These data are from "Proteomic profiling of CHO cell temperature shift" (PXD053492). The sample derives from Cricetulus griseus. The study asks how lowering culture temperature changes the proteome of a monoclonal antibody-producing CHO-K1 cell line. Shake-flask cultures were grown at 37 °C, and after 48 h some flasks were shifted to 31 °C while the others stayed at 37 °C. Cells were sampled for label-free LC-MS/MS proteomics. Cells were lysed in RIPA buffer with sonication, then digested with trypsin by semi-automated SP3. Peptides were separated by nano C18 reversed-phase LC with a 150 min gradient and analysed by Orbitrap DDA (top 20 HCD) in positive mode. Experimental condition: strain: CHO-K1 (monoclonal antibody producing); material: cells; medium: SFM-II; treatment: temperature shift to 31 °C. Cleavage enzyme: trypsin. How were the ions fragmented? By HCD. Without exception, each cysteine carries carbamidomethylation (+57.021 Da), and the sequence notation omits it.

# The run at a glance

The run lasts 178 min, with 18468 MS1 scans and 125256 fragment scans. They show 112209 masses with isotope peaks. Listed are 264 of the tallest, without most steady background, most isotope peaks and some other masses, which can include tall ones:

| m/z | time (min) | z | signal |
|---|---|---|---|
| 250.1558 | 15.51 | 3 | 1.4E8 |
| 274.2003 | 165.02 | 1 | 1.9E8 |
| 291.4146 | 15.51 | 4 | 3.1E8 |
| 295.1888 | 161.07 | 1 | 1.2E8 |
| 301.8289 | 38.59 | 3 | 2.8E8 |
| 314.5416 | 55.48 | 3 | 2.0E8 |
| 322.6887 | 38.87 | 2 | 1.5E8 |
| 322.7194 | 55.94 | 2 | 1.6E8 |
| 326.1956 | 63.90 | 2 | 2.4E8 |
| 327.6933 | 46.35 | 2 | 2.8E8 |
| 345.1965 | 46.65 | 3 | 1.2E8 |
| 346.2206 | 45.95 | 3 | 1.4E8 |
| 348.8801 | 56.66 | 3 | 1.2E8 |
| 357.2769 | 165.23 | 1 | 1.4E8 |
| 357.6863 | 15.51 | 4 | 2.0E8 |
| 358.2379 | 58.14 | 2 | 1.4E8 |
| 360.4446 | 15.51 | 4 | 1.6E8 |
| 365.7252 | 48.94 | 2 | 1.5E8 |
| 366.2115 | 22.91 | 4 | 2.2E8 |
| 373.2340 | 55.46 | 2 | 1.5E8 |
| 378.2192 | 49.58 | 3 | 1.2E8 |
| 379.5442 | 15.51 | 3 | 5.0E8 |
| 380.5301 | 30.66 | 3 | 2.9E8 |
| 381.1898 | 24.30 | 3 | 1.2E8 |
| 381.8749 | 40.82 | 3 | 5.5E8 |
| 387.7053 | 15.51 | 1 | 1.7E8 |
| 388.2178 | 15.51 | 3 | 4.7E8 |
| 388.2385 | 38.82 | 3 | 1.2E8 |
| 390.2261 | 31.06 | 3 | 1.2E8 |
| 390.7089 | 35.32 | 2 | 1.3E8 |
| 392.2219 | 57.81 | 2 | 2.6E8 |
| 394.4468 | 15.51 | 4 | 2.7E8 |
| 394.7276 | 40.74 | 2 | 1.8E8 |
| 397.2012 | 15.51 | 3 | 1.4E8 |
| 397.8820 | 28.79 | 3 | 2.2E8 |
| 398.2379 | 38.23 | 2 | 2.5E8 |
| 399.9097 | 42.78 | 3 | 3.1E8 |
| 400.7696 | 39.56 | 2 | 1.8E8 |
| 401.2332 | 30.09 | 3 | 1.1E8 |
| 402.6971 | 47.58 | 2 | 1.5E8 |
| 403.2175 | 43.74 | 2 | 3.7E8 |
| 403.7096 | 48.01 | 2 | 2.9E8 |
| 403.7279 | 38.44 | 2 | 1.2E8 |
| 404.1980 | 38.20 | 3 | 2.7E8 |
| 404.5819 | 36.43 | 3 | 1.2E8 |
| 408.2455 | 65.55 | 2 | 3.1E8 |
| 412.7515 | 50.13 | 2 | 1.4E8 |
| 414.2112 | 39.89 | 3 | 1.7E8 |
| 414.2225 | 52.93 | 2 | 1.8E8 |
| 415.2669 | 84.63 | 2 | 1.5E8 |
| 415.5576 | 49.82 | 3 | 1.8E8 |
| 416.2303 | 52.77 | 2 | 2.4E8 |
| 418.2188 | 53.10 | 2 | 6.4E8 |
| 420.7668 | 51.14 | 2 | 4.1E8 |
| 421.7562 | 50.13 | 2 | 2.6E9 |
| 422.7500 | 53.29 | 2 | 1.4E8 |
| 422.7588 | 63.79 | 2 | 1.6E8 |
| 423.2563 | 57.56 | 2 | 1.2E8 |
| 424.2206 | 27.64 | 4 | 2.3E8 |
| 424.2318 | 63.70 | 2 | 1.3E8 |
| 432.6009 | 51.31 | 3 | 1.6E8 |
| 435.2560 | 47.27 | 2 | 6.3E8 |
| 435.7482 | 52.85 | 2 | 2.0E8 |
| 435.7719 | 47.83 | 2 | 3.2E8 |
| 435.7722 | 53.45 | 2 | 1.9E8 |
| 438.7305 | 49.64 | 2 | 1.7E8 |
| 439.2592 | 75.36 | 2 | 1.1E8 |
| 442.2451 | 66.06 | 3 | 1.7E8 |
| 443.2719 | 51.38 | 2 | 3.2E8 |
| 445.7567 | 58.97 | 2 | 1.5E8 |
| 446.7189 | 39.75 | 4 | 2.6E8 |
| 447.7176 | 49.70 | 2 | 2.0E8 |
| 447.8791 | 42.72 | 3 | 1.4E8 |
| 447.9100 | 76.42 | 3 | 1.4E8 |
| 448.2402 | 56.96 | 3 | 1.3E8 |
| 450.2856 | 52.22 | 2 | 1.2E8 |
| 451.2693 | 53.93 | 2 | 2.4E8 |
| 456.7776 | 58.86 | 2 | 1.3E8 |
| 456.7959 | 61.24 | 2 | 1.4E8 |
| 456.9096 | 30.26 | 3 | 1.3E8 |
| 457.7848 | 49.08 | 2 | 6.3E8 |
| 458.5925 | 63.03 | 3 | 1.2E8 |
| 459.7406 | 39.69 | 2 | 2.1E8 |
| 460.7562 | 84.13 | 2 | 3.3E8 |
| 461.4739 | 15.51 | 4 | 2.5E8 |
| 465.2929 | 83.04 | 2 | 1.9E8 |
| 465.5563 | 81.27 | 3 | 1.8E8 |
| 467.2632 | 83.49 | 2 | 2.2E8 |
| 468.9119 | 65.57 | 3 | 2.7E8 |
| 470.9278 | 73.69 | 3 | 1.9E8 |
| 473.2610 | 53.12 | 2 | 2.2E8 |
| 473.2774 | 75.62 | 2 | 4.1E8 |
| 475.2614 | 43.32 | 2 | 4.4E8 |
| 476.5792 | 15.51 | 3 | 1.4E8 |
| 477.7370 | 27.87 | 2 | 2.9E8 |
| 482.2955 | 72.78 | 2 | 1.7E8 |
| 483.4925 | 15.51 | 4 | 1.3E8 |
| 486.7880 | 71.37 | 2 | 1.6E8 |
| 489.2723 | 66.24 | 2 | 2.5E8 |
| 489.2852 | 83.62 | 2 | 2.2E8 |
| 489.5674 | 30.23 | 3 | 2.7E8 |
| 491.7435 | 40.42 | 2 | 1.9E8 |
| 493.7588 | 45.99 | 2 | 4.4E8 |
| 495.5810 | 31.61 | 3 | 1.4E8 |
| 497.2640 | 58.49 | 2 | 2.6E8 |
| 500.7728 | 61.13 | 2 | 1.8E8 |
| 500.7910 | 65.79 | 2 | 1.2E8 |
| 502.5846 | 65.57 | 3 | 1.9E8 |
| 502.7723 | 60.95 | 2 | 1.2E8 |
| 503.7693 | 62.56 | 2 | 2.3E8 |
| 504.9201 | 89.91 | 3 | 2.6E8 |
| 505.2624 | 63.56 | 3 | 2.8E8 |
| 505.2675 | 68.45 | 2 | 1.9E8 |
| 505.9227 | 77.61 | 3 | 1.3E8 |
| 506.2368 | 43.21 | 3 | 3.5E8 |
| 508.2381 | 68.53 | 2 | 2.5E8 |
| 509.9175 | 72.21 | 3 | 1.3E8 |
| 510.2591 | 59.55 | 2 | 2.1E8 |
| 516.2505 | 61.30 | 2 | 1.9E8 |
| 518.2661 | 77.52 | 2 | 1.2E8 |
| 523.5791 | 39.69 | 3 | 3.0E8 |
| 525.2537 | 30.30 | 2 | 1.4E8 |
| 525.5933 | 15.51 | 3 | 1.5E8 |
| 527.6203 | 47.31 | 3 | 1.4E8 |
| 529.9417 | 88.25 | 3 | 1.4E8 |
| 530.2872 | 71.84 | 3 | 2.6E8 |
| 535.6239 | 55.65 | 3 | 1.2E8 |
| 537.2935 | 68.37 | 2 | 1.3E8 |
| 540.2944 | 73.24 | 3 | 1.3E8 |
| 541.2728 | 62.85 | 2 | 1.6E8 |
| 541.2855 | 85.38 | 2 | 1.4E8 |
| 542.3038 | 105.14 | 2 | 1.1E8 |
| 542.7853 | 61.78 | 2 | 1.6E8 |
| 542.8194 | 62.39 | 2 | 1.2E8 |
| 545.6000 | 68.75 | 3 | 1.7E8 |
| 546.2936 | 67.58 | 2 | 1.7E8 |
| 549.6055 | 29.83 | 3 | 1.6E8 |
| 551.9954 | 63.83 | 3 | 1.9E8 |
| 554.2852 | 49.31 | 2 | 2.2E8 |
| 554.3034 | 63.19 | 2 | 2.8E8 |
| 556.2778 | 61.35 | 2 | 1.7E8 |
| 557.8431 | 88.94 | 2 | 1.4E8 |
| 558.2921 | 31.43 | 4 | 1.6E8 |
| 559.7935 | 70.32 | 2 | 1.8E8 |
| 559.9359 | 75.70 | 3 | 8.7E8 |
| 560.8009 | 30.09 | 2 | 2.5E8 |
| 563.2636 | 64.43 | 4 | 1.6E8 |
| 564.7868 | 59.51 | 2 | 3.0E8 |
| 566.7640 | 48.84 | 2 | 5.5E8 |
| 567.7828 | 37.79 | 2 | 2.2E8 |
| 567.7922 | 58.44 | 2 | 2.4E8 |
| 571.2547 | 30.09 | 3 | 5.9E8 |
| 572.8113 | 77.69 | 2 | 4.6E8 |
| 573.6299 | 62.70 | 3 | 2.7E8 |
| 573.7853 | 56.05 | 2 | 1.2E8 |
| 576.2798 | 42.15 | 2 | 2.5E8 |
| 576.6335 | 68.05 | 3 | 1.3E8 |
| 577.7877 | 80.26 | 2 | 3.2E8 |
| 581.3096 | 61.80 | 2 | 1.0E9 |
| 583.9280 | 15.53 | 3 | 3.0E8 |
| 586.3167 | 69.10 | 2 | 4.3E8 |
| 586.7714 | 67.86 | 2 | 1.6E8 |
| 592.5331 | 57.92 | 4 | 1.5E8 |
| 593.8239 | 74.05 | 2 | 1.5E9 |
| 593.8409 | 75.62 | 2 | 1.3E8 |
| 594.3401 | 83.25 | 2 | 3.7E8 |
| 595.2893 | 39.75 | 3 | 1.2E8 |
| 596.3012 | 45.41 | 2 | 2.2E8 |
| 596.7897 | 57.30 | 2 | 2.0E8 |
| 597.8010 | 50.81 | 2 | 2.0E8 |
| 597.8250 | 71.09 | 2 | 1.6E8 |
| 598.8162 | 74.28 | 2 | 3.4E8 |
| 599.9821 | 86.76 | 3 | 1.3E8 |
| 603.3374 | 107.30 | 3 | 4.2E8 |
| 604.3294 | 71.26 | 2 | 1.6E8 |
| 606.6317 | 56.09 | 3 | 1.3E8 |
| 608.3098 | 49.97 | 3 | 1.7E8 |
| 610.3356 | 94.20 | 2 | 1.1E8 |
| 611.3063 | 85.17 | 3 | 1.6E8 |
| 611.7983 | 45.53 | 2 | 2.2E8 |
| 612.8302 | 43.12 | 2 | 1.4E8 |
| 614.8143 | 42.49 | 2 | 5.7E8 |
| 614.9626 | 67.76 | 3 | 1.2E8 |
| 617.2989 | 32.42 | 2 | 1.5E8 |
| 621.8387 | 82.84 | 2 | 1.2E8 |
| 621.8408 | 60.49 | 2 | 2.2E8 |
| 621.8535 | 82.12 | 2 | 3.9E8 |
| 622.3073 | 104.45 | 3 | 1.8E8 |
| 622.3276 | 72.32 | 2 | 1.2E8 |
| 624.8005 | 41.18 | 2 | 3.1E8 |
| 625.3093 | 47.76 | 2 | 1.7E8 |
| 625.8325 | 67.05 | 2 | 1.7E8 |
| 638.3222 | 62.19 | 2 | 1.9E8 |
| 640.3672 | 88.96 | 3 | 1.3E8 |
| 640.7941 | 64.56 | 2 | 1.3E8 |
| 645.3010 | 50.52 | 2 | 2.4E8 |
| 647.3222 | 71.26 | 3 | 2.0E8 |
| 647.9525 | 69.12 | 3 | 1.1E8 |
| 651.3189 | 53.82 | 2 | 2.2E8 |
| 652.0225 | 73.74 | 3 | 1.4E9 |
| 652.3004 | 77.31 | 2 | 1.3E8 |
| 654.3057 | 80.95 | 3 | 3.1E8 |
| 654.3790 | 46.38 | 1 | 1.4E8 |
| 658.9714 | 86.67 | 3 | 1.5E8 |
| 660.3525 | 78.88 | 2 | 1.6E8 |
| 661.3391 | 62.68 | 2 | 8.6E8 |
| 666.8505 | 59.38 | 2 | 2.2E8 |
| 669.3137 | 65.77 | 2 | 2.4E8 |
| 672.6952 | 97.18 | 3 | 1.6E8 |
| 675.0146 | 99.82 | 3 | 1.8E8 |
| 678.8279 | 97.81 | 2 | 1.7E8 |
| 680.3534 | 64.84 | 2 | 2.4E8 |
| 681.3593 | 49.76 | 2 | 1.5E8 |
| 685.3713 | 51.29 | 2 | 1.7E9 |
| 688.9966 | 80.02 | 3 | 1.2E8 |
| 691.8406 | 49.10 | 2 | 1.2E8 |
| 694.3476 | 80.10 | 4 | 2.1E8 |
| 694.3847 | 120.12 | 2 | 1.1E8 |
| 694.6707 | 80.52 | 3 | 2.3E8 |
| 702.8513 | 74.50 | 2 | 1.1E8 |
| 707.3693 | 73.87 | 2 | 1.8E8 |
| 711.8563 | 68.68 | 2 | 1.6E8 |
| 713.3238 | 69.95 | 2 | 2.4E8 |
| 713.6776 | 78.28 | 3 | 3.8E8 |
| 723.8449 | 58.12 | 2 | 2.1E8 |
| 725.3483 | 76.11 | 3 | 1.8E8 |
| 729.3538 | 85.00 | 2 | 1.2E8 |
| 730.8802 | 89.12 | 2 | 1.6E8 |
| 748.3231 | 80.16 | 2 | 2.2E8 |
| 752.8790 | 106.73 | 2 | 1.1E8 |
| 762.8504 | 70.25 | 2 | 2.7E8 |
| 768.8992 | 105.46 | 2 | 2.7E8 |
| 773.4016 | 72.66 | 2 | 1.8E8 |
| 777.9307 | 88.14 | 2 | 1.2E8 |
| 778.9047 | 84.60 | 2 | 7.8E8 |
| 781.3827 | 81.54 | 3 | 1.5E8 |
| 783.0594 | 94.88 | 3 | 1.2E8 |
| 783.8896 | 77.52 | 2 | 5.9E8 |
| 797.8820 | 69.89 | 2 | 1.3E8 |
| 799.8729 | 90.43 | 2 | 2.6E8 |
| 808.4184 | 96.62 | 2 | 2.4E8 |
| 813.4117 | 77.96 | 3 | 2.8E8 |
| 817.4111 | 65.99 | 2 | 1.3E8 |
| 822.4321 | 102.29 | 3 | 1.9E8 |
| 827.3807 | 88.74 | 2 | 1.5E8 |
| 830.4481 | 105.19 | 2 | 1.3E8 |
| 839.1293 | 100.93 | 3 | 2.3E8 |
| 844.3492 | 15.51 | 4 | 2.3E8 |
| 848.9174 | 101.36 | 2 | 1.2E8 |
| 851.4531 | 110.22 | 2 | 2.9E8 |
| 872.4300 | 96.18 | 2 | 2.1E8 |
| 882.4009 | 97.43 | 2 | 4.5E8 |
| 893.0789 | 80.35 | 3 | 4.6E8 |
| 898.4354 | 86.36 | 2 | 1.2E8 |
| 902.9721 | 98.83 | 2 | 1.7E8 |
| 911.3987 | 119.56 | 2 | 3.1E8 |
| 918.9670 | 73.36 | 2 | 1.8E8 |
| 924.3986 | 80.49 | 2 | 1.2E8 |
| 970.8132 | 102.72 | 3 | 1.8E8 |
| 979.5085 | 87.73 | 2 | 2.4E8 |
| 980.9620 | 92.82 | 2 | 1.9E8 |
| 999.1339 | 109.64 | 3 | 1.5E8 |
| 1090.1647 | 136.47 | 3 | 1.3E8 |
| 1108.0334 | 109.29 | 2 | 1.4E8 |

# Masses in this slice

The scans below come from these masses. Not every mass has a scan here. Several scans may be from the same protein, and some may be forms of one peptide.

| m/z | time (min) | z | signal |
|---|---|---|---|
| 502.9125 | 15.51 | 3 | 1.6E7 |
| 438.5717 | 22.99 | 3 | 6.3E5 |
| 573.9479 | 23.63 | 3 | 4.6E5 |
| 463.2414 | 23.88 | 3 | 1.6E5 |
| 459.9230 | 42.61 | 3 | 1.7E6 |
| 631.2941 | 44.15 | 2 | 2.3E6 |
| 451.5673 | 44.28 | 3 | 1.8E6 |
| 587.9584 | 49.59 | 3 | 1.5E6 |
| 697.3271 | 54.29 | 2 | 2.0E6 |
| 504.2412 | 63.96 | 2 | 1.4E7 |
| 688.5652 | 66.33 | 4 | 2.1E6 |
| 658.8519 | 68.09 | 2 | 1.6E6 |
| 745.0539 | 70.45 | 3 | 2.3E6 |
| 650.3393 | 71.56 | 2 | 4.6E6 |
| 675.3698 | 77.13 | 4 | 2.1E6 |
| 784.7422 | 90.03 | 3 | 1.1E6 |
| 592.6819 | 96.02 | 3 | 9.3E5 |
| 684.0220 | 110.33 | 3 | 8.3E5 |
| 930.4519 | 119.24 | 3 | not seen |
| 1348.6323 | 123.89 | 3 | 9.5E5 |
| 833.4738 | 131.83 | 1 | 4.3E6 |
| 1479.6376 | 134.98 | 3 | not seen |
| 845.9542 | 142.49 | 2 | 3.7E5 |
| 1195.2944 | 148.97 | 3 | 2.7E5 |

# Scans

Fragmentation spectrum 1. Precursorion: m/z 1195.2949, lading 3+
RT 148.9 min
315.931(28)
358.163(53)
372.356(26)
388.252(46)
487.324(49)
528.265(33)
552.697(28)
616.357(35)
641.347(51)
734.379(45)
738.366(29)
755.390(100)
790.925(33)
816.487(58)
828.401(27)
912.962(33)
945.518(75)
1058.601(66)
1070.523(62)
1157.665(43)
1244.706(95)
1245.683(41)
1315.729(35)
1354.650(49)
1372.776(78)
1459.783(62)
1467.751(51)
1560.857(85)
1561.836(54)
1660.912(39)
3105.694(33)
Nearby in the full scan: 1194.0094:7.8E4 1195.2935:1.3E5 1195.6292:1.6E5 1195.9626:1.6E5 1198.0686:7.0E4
Top hit: GADINAPDKHHITPLLSAVYEGHVSCVKLLLSK selected as M+1
Chance of being right: 0.30
Alternative assignments: GYYFEIPSIGAIRINTQEYLDVLGRPMVLAGK (prob. 0.05)
From: Myotrophin (Mtpn, A0A8C2QDS1), if the peptide is right
Ion assignments under the best match: 945.518 y17++, 1058.601 y19++, 1157.665 y21++, 1467.751 b14, 734.379 b14++, 790.925 b15++

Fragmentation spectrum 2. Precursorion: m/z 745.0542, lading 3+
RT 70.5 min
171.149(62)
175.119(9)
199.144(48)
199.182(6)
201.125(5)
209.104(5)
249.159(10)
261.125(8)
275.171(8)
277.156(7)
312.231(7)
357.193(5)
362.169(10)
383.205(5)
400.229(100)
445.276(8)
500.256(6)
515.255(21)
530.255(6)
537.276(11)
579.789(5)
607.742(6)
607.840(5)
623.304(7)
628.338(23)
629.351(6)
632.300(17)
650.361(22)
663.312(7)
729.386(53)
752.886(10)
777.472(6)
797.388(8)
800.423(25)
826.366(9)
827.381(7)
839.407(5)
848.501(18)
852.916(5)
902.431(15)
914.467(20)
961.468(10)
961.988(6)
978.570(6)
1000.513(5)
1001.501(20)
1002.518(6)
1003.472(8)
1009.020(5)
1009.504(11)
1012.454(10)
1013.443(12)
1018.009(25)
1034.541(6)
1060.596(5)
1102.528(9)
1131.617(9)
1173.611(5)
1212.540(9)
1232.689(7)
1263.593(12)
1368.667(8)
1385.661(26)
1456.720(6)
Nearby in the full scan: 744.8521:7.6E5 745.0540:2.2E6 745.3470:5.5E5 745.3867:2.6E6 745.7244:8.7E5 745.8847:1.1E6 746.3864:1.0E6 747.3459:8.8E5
Top hit: VVLSLQHAPDATSNATLDPQR
Chance of being right: 0.99
From: Neuronal acetylcholine receptor subunit alpha-10 (H671_3g8573, A0A061IG84)
Ion assignments: 175.119 y1, 400.229 y3, 515.255 y4, 628.338 y5, 729.386 y6, 800.423 y7, 914.467 y8, 1001.501 y9, 1102.528 y10, 1385.661 y13, 1456.720 y14, 797.388 y15++, 961.468 y18++, 1018.009 y19++, 199.144 b2, 312.231 b3, 777.472 b7, 848.501 b8, 1131.617 b11, 752.886 b15++, 383.205 y3-NH3, 1009.020 y19-H2O++, 1009.504 y19-NH3++, 171.149 a2, 201.125 internal LS, 209.104 internal HA

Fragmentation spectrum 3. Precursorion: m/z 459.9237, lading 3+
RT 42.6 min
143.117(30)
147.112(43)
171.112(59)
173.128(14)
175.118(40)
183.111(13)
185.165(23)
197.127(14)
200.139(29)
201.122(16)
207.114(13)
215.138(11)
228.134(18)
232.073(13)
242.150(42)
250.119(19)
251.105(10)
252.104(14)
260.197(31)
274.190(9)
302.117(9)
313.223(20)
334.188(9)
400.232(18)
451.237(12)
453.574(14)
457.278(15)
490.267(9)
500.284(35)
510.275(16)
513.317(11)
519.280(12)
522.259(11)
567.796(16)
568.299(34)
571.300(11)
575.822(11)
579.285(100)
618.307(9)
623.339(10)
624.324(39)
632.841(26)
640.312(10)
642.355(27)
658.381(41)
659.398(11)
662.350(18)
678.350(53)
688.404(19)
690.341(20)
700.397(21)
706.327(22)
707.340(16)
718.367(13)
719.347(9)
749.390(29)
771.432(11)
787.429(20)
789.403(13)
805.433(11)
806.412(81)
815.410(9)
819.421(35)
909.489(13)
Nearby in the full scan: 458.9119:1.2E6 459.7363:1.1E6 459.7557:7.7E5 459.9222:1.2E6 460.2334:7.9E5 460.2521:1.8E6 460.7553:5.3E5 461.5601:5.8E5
Top hit: INIQNHPTTALR
Chance of being right: 0.99
From: Inositol polyphosphate 5-phosphatase OCRL (Ocrl, A0A8C2M2J4)
Ion assignments: 175.118 y1, 658.381 y6, 909.489 y8, 519.280 y9++, 575.822 y10++, 632.841 y11++, 228.134 b2, 510.275 b9++, 624.324 y11-NH3++, 451.237 b8-NH3++, 200.139 a2, 313.223 a3

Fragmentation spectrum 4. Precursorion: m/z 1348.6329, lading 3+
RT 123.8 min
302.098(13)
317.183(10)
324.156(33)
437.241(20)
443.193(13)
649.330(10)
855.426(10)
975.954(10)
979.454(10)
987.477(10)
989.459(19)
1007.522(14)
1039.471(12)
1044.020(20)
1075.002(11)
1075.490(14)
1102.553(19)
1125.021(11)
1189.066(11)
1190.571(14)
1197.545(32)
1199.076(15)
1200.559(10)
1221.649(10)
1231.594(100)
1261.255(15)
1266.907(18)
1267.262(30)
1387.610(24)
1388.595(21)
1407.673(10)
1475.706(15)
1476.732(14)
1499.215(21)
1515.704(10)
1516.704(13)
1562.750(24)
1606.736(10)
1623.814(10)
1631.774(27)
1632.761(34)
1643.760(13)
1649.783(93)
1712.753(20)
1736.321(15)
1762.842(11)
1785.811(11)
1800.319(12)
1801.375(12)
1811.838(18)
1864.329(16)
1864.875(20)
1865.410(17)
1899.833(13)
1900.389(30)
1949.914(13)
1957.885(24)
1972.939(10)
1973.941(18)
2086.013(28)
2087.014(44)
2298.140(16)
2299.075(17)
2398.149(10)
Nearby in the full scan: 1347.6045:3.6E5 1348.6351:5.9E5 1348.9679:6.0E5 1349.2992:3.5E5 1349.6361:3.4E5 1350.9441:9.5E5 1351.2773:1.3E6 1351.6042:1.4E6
Top hit: none found

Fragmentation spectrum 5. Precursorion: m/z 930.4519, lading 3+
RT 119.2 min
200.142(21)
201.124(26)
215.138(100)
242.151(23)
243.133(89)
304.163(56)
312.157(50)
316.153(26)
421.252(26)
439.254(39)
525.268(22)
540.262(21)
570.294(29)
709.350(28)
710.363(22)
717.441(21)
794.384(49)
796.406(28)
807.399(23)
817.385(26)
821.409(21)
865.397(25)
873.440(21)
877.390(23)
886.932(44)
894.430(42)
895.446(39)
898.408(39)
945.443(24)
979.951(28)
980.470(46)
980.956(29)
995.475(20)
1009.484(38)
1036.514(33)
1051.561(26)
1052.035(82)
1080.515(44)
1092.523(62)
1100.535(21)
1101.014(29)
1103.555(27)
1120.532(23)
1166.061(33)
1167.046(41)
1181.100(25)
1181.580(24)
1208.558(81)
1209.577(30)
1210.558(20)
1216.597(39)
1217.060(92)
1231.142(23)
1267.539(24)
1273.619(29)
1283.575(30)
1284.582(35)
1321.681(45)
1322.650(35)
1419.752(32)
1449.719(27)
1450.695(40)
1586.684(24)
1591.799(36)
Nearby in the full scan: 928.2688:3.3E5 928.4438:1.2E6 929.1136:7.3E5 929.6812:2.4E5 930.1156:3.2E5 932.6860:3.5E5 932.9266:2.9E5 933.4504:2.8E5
Top hit: ELLTMQLADWHQLQADSFIQDER selected as M+2
Chance of being right: 0.99
From: Neuronal acetylcholine receptor subunit alpha-10 (H671_3g8573, A0A061IG84)
Ion assignments: 304.163 y2, 807.399 y6, 894.430 y7, 1009.484 y8, 1080.515 y9, 1208.558 y10, 1449.719 y12, 886.932 y14++, 979.951 y16++, 1036.514 y17++, 1100.535 y18++, 1166.061 y19++, 1216.597 y20++, 243.133 b2, 877.390 y7-NH3, 439.254 b4-H2O, 570.294 b5-H2O, 215.138 a2

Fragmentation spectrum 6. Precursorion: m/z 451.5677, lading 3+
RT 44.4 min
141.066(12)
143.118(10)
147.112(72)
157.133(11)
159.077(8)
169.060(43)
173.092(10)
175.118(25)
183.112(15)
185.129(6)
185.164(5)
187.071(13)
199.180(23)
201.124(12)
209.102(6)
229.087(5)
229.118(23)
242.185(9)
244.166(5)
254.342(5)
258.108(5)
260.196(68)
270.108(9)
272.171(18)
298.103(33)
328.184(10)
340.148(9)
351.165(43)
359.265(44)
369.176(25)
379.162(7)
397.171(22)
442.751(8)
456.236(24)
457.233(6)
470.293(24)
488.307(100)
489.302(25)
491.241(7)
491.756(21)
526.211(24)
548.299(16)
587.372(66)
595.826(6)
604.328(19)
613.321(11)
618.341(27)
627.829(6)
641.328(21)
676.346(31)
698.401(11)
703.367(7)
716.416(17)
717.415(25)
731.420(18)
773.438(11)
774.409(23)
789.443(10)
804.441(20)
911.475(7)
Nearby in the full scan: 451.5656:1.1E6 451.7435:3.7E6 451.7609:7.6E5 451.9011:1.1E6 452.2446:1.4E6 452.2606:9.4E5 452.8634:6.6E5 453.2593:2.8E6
Top hit: AGELAHAQEALSR
Chance of being right: 0.90
From: Huntingtin-interacting protein 1-related protein (Hip1r, A0A8C2MJ00)
Ion assignments: 175.118 y1, 703.367 y6, 774.409 y7, 911.475 y8, 456.236 y8++, 491.756 y9++, 548.299 y10++, 641.328 y12++, 258.108 b3
Likely co-fragmented peptide: EGEVEVLK [z=2] - 147.112 y1, 187.071 b2, 260.196 y2, 359.265 y3, 488.307 y4, 587.372 y5, 716.416 y6, 773.438 y7

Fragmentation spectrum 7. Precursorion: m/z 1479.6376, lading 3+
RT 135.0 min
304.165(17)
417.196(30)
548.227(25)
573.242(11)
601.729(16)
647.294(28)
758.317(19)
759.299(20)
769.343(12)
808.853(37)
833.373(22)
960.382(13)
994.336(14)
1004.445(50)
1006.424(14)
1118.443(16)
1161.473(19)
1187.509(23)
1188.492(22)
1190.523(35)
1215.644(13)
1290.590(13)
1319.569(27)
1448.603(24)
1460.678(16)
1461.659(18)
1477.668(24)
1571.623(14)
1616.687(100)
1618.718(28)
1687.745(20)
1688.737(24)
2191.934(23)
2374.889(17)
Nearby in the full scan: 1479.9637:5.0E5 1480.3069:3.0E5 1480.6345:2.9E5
Top hit: NQPYIDDEWSGLNGLSSADPSSDWNAPAEEWGNWVDEER selected as M+1
Chance of being right: 0.65
Alternative assignments: NQPYIDDEWSGLN[Deamidated]GLSSADPSSDWNAPAEEWGNWVDEER (prob. 0.20)
From: Metadherin (Mtdh, A0A8C2QFL3)
Ion assignments under the best match: 304.165 y2, 548.227 y4, 647.294 y5, 833.373 y6, 417.196 y6++, 1004.445 y8, 1190.523 y9, 1319.569 y10, 1448.603 y11, 1616.687 y13, 808.853 y13++, 1687.745 y14, 1187.509 y20++, 1161.473 b9, 1688.737 y14 13C

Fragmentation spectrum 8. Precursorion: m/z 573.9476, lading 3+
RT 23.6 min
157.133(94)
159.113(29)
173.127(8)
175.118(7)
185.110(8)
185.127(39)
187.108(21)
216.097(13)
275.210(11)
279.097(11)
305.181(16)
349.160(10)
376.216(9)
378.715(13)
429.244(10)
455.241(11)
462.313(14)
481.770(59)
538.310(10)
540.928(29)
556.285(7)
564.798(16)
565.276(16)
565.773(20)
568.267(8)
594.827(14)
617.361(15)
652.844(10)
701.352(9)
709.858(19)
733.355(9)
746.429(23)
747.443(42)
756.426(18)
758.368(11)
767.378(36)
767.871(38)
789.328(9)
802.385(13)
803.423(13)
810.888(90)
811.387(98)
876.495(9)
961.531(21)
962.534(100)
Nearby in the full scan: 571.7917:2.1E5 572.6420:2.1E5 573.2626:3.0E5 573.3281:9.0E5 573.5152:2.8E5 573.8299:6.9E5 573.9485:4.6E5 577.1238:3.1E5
Top hit: VSDDDKEKGEGALATGK
Chance of being right: 0.99
From: Metadherin (Mtdh, A0A8C2QFL3)
Ion assignments: 305.181 y3, 376.216 y4, 617.361 y7, 803.423 y9, 594.827 y12++, 709.858 y14++, 767.378 y15++, 810.888 y16++, 540.928 y16+++, 187.108 b2, 789.328 b7, 701.352 y14-NH3++, 758.368 y15-H2O++, 159.113 a2, 811.387 y16++ 13C

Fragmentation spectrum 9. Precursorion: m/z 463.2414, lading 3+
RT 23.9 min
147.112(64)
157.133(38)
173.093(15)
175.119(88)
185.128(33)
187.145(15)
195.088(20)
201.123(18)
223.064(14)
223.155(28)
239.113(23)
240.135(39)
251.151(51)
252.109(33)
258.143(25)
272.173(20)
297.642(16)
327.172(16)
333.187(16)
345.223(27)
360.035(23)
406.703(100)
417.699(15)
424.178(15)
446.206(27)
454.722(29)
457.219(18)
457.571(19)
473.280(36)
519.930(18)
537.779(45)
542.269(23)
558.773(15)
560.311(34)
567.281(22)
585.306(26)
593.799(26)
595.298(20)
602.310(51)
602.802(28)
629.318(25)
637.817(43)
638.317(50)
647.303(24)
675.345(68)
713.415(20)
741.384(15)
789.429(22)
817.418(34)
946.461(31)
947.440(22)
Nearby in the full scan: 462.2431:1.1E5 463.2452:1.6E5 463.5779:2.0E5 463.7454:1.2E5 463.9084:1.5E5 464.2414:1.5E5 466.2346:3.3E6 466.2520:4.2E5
Top hit: LAEKESQEQGLR
Chance of being right: 0.99
From: Huntingtin-interacting protein 1-related protein (Hip1r, A0A8C2MJ00)
Ion assignments: 175.119 y1, 345.223 y3, 473.280 y4, 817.418 y7, 946.461 y8, 537.779 y9++, 602.310 y10++, 637.817 y11++, 185.128 b2, 585.306 y5-NH3, 157.133 a2, 457.571 precursor-NH3+++, 638.317 y11++ 13C

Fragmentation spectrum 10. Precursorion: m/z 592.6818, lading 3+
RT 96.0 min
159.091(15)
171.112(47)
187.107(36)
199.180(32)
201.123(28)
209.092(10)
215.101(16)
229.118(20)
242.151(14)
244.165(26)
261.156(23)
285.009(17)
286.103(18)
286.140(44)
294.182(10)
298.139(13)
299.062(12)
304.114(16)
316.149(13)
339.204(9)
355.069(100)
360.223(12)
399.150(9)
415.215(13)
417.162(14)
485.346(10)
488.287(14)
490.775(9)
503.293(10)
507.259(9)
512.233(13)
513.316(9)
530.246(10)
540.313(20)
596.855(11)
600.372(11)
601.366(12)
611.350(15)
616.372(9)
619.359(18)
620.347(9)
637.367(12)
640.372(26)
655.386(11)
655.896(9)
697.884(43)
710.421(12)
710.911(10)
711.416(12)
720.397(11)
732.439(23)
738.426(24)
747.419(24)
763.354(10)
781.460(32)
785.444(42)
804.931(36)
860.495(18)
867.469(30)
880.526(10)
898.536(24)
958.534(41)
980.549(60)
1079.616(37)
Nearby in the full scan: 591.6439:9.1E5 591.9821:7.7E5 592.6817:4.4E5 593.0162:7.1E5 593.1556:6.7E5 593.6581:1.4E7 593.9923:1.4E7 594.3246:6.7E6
Top hit: QPLQGILQLGQDLKPK
Chance of being right: 0.99
From: Huntingtin-interacting protein 1-related protein (Hip1r, A0A8C2MJ00)
Ion assignments: 244.165 y2, 485.346 y4, 600.372 y5, 785.444 y7, 898.536 y8, 339.204 b3, 637.367 b6, 710.421 y6-H2O, 880.526 y8-H2O, 710.911 y13-NH3++, 209.092 b2-NH3, 507.259 b5-NH3, 619.359 b6-H2O, 620.347 b6-NH3, 732.439 b7-H2O, 860.495 b8-H2O, 711.416 y13-NH3++ 13C
Likely co-fragmented peptide: GLDVDSLVIEHIQVNK [z=3] - 171.112 b2, 261.156 y2, 286.140 b3, 360.223 y3, 601.366 y5, 738.426 y6, 867.469 y7, 980.549 y8, 1079.616 y9

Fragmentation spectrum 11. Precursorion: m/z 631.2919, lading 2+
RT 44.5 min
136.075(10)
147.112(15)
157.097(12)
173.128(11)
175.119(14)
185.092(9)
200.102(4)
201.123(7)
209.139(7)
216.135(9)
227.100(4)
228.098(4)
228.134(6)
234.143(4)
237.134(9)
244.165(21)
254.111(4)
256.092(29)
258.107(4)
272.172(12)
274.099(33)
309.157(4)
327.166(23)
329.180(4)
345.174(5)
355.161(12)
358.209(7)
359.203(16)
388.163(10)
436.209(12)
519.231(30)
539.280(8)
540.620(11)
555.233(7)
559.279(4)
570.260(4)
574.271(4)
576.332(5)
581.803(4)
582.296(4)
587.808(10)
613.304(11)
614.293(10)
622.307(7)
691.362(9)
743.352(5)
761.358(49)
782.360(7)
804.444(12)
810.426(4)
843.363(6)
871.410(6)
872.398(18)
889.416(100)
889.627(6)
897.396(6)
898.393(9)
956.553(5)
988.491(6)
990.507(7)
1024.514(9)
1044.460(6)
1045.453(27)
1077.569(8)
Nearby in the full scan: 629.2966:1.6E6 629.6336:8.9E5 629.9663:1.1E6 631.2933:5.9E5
Top hit: GDTVQEICSPR
Chance of being right: 0.99
From: Neuronal acetylcholine receptor subunit alpha-10 (H671_3g8573, A0A061IG84)
Ion assignments: 175.119 y1, 272.172 y2, 359.203 y3, 519.231 y4, 761.358 y6, 889.416 y7, 988.491 y8, 274.099 b3, 743.352 b7, 871.410 y7-H2O, 872.398 y7-NH3, 436.209 y7-H2O++, 256.092 b3-H2O, 355.161 b4-H2O, 157.097 internal SP-CO, 173.128 internal TV-CO, 185.092 internal SP, 201.123 internal TV, 228.134 internal VQ, 258.107 internal QE, 329.180 internal TVQ

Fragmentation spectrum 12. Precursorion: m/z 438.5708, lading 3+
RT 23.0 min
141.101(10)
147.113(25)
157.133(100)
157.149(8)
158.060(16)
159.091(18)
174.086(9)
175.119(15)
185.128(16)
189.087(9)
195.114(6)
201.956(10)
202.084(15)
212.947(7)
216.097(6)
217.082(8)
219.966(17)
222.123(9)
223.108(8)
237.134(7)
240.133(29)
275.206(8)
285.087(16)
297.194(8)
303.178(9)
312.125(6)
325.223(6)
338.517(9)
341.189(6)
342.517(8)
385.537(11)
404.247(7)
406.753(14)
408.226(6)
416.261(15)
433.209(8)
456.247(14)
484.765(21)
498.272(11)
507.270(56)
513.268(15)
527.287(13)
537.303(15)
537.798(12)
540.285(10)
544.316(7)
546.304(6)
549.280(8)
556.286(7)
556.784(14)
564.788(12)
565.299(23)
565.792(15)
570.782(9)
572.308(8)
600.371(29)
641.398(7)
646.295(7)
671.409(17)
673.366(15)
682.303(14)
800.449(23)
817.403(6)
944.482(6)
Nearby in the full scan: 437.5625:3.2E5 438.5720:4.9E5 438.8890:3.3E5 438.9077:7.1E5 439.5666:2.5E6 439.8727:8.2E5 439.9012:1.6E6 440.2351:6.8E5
Top hit: AINSQEAPVKEK
Chance of being right: 0.99
From: Huntingtin-interacting protein 1-related protein (Hip1r, A0A8C2MJ00)
Ion assignments: 147.113 y1, 404.247 y3, 600.371 y5, 671.409 y6, 800.449 y7, 565.299 y10++, 185.128 b2, 456.247 y8-NH3++, 556.286 y10-H2O++, 556.784 y10-NH3++, 157.133 a2, 325.223 internal PVK

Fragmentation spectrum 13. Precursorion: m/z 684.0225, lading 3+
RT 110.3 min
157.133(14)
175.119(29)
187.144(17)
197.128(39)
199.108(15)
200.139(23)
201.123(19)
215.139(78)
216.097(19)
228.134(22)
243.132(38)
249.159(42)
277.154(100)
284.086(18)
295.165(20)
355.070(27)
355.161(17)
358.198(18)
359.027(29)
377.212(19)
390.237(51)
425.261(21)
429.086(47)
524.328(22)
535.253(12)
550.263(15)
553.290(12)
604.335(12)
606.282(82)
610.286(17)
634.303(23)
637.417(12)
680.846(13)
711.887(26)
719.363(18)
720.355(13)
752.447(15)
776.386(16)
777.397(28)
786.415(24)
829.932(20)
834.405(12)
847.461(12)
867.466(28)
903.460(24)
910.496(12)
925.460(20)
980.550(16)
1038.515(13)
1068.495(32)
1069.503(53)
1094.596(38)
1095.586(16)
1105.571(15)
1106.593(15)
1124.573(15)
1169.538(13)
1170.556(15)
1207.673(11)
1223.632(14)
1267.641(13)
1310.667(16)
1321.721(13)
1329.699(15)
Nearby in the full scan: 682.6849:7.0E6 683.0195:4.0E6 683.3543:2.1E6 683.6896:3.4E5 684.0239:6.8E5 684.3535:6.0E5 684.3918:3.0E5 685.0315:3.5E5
Top hit: EGDVNLTNLNLDDIVHIR
Chance of being right: 0.99
From: Neuronal acetylcholine receptor subunit alpha-10 (H671_3g8573, A0A061IG84)
Ion assignments: 175.119 y1, 425.261 y3, 524.328 y4, 637.417 y5, 752.447 y6, 867.466 y7, 980.550 y8, 1094.596 y9, 1207.673 y10, 604.335 y10++, 1321.721 y11, 711.887 y12++, 284.086 b3-H2O, 610.286 b6-H2O

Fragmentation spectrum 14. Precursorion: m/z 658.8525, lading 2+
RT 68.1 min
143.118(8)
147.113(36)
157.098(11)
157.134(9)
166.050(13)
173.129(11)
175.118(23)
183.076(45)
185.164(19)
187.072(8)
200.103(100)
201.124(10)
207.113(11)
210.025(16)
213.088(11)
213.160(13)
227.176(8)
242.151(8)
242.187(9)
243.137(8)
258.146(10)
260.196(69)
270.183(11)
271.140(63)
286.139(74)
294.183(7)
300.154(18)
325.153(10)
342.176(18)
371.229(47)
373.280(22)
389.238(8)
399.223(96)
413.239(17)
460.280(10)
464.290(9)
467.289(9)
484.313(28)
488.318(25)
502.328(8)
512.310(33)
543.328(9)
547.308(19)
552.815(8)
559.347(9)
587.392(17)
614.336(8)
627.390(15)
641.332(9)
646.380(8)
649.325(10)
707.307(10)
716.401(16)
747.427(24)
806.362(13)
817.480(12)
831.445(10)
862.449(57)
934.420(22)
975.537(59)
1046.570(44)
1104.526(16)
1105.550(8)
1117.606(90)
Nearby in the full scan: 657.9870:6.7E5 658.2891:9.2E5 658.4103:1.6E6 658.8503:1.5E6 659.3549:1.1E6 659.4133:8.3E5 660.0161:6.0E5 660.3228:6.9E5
Top hit: AQAALDTVSALEK
Chance of being right: 0.98
From: Huntingtin-interacting protein 1-related protein (Hip1r, A0A8C2MJ00)
Ion assignments: 147.113 y1, 389.238 y3, 460.280 y4, 547.308 y5, 646.380 y6, 747.427 y7, 862.449 y8, 975.537 y9, 1046.570 y10, 1117.606 y11, 200.103 b2, 271.140 b3, 342.176 b4, 258.146 y2-H2O, 371.229 y3-H2O, 614.336 y12-H2O++, 183.076 b2-NH3, 325.153 b4-NH3, 173.129 internal TV-CO, 201.124 internal TV, 300.154 internal ALD

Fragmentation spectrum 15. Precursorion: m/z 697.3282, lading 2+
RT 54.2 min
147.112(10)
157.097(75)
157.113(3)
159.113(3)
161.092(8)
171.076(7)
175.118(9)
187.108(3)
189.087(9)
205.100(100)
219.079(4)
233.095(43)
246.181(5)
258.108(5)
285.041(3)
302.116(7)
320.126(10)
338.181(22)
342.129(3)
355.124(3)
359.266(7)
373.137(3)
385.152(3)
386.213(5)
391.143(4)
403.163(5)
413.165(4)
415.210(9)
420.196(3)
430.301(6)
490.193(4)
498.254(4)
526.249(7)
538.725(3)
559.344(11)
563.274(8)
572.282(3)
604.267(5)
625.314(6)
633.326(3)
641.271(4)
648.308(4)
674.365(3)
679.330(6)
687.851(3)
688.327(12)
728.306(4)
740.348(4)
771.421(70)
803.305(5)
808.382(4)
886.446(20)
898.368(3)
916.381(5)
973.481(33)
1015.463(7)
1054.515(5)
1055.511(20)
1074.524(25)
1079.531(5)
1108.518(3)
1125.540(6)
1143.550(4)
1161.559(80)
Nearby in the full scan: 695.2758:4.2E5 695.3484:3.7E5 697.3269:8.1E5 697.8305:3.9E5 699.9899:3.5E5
Top hit: TMSTSDPDEALVK
Chance of being right: 0.99
From: Metadherin (Mtdh, A0A8C2QFL3)
Ion assignments: 147.112 y1, 246.181 y2, 359.266 y3, 430.301 y4, 559.344 y5, 674.365 y6, 771.421 y7, 386.213 y7++, 886.446 y8, 973.481 y9, 1074.524 y10, 1161.559 y11, 233.095 b2, 320.126 b3, 1143.550 y11-H2O, 572.282 y11-H2O++, 302.116 b3-H2O, 403.163 b4-H2O, 490.193 b5-H2O, 205.100 a2, 688.327 precursor-H2O++, 161.092 internal ST-CO, 171.076 internal ST-H2O, 189.087 internal ST, 219.079 internal MS, 342.129 internal PDE, 391.143 internal STSD, 413.165 internal PDEA, 526.249 internal PDEAL, 625.314 internal PDEALV

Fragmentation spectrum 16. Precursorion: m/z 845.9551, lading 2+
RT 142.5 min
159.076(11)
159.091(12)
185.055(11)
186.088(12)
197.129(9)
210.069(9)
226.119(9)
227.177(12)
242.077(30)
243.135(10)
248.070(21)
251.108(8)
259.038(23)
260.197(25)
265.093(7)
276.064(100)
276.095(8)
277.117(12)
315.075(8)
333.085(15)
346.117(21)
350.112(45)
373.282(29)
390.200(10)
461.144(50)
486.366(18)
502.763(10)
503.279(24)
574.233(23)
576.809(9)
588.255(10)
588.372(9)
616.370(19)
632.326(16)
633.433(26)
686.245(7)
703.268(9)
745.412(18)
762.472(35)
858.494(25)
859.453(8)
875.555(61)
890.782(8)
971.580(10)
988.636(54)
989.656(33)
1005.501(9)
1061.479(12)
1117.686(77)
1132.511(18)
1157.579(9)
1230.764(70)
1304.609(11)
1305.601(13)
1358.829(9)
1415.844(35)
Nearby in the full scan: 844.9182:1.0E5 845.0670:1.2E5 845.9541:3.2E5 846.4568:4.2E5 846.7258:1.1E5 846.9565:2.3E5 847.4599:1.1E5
Top hit: DCGQLEILEFLLLK
Chance of being right: 0.99
From: Myotrophin (Mtpn, A0A8C2QDS1)
Ion assignments: 260.197 y2, 373.282 y3, 486.366 y4, 633.433 y5, 762.472 y6, 875.555 y7, 988.636 y8, 1117.686 y9, 1230.764 y10, 1358.829 y11, 1415.844 y12, 276.064 b2, 333.085 b3, 461.144 b4, 574.233 b5, 703.268 b6, 315.075 b3-H2O, 686.245 b6-NH3, 248.070 a2, 186.088 internal GQ, 243.135 internal LE, 277.117 internal EF, 346.117 internal CGQ, 390.200 internal LEF

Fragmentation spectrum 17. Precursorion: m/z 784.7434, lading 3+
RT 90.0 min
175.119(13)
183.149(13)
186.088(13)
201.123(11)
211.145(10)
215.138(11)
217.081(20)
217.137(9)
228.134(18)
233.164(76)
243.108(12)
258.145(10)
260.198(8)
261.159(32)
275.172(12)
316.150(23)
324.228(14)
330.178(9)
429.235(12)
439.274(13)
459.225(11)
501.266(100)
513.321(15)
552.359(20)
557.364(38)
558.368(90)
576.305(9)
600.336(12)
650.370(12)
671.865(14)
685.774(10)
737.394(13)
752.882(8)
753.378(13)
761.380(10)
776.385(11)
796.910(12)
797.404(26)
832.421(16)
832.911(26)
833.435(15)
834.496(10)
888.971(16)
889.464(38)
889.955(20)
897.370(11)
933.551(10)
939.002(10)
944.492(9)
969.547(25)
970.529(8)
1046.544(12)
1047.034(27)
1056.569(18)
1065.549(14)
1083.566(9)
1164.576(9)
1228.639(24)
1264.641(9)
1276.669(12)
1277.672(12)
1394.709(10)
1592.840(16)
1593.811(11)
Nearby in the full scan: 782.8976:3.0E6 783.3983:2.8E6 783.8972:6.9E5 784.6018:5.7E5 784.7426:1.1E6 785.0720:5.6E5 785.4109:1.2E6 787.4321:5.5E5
Top hit: FLSEVLAAQEAQSQLHVPEQK
Chance of being right: 0.99
From: Inositol polyphosphate 5-phosphatase OCRL (Ocrl, A0A8C2M2J4)
Ion assignments: 275.172 y2, 501.266 y4, 600.336 y5, 737.394 y6, 1065.549 y9, 1264.641 y11, 761.380 y13++, 796.910 y14++, 832.421 y15++, 888.971 y16++, 1046.544 y19++, 261.159 b2, 576.305 b5, 258.145 y2-NH3, 833.435 y7-NH3, 752.882 y13-NH3++, 330.178 b3-H2O, 459.225 b4-H2O, 233.164 a2, 316.150 internal SEV, 429.235 internal LSEV, 753.378 y13-NH3++ 13C

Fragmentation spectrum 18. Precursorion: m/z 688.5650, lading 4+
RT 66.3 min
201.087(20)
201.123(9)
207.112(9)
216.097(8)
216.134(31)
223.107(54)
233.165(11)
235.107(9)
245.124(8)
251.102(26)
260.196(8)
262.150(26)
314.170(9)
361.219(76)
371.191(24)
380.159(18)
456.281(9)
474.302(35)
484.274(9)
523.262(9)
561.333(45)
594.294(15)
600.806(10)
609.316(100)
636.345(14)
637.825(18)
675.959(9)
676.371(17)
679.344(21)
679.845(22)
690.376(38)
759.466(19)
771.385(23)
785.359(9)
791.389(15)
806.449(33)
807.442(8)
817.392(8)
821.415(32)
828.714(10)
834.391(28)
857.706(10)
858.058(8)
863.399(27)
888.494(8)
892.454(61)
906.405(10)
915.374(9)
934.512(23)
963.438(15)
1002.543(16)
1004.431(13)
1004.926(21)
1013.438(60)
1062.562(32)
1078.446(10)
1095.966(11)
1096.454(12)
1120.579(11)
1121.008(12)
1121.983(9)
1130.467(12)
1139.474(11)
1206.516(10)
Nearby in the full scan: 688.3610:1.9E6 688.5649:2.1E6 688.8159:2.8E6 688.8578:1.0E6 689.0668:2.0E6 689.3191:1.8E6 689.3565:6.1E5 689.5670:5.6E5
Top hit: YSFLSKPVDENHQQDGDDDSLVSR
Chance of being right: 0.99
From: Neuronal acetylcholine receptor subunit alpha-10 (H671_3g8573, A0A061IG84)
Ion assignments: 262.150 y2, 361.219 y3, 474.302 y4, 561.333 y5, 676.371 y6, 791.389 y7, 906.405 y8, 963.438 y9, 1078.446 y10, 1206.516 y11, 915.374 y16++, 1013.438 y18++, 675.959 y18+++, 1121.008 y20++, 785.359 y21+++, 834.391 y22+++, 863.399 y23+++, 251.102 b2, 1095.966 b19++, 1139.474 b20++, 245.124 y2-NH3, 1004.431 y18-H2O++, 1004.926 y18-NH3++, 380.159 b3-H2O, 1130.467 b20-H2O++, 223.107 a2, 201.123 internal LS, 207.112 internal SF-CO, 216.134 internal SK, 235.107 internal SF
Likely co-fragmented peptide: AEIGIAMGSGTAVAK [z=2] - 201.087 b2, 314.170 b3, 371.191 b4, 484.274 b5, 690.376 y8, 821.415 y9, 892.454 y10, 1062.562 y12

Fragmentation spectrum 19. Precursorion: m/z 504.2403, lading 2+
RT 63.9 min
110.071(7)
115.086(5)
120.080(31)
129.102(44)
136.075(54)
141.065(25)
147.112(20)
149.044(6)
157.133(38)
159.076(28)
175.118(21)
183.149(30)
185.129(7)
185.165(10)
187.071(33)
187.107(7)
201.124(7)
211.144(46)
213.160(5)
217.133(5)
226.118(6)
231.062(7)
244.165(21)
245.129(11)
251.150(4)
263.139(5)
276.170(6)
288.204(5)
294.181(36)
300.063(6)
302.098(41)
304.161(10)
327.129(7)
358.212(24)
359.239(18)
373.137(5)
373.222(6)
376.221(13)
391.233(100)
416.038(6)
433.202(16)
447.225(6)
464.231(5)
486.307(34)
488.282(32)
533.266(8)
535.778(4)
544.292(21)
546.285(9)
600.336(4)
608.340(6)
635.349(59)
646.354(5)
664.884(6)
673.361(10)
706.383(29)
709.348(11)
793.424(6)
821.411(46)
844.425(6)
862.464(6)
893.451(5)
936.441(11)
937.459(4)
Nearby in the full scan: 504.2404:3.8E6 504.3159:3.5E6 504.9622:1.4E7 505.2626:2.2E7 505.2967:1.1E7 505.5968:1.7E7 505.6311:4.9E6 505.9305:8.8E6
Top hit: ADDAFEALR
Chance of being right: 0.99
From: Elongin-B (Elob, A0A8C2MCD5)
Ion assignments: 175.118 y1, 288.204 y2, 359.239 y3, 488.282 y4, 635.349 y5, 706.383 y6, 821.411 y7, 936.441 y8, 187.071 b2, 302.098 b3, 373.137 b4, 159.076 a2, 120.080 F immonium

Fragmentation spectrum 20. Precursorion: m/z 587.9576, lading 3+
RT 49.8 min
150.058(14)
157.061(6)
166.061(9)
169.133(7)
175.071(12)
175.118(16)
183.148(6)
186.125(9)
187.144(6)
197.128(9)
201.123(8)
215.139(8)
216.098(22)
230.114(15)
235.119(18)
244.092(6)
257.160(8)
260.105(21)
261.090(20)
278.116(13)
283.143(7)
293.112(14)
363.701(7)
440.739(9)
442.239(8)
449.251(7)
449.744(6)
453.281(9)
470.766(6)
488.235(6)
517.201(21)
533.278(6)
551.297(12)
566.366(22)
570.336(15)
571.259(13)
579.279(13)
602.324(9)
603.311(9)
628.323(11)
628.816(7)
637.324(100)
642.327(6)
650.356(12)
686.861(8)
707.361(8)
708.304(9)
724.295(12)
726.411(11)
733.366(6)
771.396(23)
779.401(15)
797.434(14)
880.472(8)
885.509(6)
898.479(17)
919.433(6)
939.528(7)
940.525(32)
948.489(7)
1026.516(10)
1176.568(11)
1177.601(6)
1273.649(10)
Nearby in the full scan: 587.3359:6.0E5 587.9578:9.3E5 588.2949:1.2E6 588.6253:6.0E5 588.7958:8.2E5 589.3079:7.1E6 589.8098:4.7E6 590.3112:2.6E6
Top hit: SSSQVPPMLQDTDKTK
Chance of being right: 0.90
From: Metadherin (Mtdh, A0A8C2QFL3)
Ion assignments: 707.361 y6, 948.489 y8, 1273.649 y11, 637.324 y11++, 686.861 y12++, 175.071 b2, 628.323 y11-H2O++, 628.816 y11-NH3++, 157.061 b2-H2O, 244.092 b3-H2O

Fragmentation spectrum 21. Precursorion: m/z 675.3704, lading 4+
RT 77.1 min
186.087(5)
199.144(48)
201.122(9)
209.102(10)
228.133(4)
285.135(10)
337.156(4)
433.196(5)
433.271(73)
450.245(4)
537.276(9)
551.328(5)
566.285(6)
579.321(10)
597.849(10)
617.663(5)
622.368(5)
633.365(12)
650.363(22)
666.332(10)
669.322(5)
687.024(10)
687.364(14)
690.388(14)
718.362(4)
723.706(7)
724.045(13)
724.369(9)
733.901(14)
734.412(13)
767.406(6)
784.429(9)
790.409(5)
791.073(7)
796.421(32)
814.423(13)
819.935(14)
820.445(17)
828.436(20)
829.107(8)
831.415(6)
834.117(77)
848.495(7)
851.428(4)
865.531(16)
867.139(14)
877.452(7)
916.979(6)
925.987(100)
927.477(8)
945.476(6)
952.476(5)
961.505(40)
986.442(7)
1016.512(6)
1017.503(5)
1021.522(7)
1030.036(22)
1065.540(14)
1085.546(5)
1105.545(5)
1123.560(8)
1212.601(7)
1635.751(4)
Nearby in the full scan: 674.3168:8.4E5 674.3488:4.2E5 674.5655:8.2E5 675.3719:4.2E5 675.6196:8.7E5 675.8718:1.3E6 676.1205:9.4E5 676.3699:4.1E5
Against scan 2, this peptide measures about 465.31 Da heavier. Shared peaks include that scan's b2 and b8. Moved by the same mass: scan 2's y3 to 865.531 (y7 here).
Top hit: VVLSLQHAPDATSNATLDPQRVPLR
Chance of being right: 0.99
From: Neuronal acetylcholine receptor subunit alpha-10 (H671_3g8573, A0A061IG84)
Ion assignments: 865.531 y7, 433.271 y7++, 597.849 y10++, 633.365 y11++, 690.388 y12++, 733.901 y13++, 784.429 y14++, 819.935 y15++, 877.452 y16++, 925.987 y17++, 617.663 y17+++, 961.505 y18++, 687.024 y19+++, 767.406 y21+++, 796.421 y22+++, 834.117 y23+++, 867.139 y24+++, 199.144 b2, 848.495 b8, 1030.036 b20++, 916.979 y17-H2O++, 1085.546 y20-NH3++, 851.428 b17-NH3++, 1021.522 b20-NH3++, 186.087 internal NA, 201.122 internal LS, 209.102 internal HA, 450.245 internal LQHA, 687.364 y19+++ 13C

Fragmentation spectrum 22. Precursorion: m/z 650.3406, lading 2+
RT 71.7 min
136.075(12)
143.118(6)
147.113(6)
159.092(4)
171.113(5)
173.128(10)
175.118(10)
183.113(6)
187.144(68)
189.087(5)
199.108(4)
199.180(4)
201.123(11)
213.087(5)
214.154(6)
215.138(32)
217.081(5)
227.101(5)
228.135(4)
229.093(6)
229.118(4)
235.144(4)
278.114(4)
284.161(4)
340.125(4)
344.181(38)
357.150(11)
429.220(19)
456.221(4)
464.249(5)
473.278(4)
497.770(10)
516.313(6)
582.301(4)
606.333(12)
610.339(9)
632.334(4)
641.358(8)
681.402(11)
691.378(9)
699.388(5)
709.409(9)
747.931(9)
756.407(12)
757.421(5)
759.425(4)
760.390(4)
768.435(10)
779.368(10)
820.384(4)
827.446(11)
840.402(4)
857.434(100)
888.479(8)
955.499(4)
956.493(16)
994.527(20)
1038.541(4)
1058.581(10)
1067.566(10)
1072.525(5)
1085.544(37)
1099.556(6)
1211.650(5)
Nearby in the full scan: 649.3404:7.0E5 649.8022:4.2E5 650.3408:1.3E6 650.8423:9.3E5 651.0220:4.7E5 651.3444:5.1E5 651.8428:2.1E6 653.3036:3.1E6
Top hit: TIEVPEDEIVR
Chance of being right: 0.99
From: Metadherin (Mtdh, A0A8C2QFL3)
Ion assignments: 175.118 y1, 516.313 y4, 857.434 y7, 429.220 y7++, 956.493 y8, 1085.544 y9, 215.138 b2, 344.181 b3, 840.402 y7-NH3, 187.144 a2, 199.108 internal PE-CO, 201.123 internal EV-CO, 227.101 internal PE, 229.118 internal EV
Likely co-fragmented peptide: NNQVLGIGSGSTIVHAVQR [z=3] - 229.093 b2, 357.150 b3, 456.221 b4, 473.278 y4, 610.339 y5, 709.409 y6, 1211.650 y12

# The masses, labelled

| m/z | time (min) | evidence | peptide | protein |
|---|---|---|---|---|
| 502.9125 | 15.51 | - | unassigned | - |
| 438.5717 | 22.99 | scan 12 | AINSQEAPVKEK | Hip1r |
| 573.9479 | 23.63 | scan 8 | VSDDDKEKGEGALATGK | Mtdh |
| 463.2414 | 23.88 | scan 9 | LAEKESQEQGLR | Hip1r |
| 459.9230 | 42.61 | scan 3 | INIQNHPTTALR | Ocrl |
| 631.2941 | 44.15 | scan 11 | GDTVQEICSPR | Neuronal acetylcholine receptor subunit alpha-10 (A0A061IG84) |
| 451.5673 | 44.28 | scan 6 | AGELAHAQEALSR | Hip1r |
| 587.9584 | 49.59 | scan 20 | SSSQVPPMLQDTDKTK | Mtdh |
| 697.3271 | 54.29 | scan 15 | TMSTSDPDEALVK | Mtdh |
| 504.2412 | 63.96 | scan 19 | ADDAFEALR | Elob |
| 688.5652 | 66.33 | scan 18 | YSFLSKPVDENHQQDGDDDSLVSR | Neuronal acetylcholine receptor subunit alpha-10 (A0A061IG84) |
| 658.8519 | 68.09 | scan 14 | AQAALDTVSALEK | Hip1r |
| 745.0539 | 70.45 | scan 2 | VVLSLQHAPDATSNATLDPQR | Neuronal acetylcholine receptor subunit alpha-10 (A0A061IG84) |
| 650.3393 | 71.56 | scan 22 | TIEVPEDEIVR | Mtdh |
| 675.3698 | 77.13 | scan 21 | VVLSLQHAPDATSNATLDPQRVPLR | Neuronal acetylcholine receptor subunit alpha-10 (A0A061IG84) |
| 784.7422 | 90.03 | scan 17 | FLSEVLAAQEAQSQLHVPEQK | Ocrl |
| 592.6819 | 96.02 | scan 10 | QPLQGILQLGQDLKPK | Hip1r |
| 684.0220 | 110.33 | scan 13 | EGDVNLTNLNLDDIVHIR | Neuronal acetylcholine receptor subunit alpha-10 (A0A061IG84) |
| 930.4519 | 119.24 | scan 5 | ELLTMQLADWHQLQADSFIQDER selected as M+2 | Neuronal acetylcholine receptor subunit alpha-10 (A0A061IG84) |
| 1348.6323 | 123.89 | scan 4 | unassigned | - |
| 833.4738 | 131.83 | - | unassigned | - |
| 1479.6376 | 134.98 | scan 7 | NQPYIDDEWSGLNGLSSADPSSDWNAPAEEWGNWVDEER selected as M+1 (uncertain) | Mtdh |
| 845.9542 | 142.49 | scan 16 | DCGQLEILEFLLLK | Mtpn |
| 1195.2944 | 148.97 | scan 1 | GADINAPDKHHITPLLSAVYEGHVSCVKLLLSK selected as M+1 (only a guess) | Mtpn, if the peptide is right |

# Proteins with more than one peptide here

- Scans 2, 5, 11, 13, 18 and 21: 6 peptides of Neuronal acetylcholine receptor subunit alpha-10 (H671_3g8573, A0A061IG84). These scans cover residues 634-657, 778-795, 964-974, 1317-1339 and 1701-1725 of its 2236 residues.
- Scans 3 and 17: 2 peptides of Inositol polyphosphate 5-phosphatase OCRL (Ocrl, A0A8C2M2J4). These scans cover residues 107-127 and 163-174 of its 900 residues.
- Scans 6, 9, 10, 12 and 14: 5 peptides of Huntingtin-interacting protein 1-related protein (Hip1r, A0A8C2MJ00). These scans cover residues 38-49, 525-537, 602-613, 661-673 and 755-770 of its 1068 residues.
- Scans 7, 8, 15, 20 and 22: 5 peptides of Metadherin (Mtdh, A0A8C2QFL3). These scans cover residues 137-147, 376-414, 430-446, 497-509 and 537-552 of its 587 residues.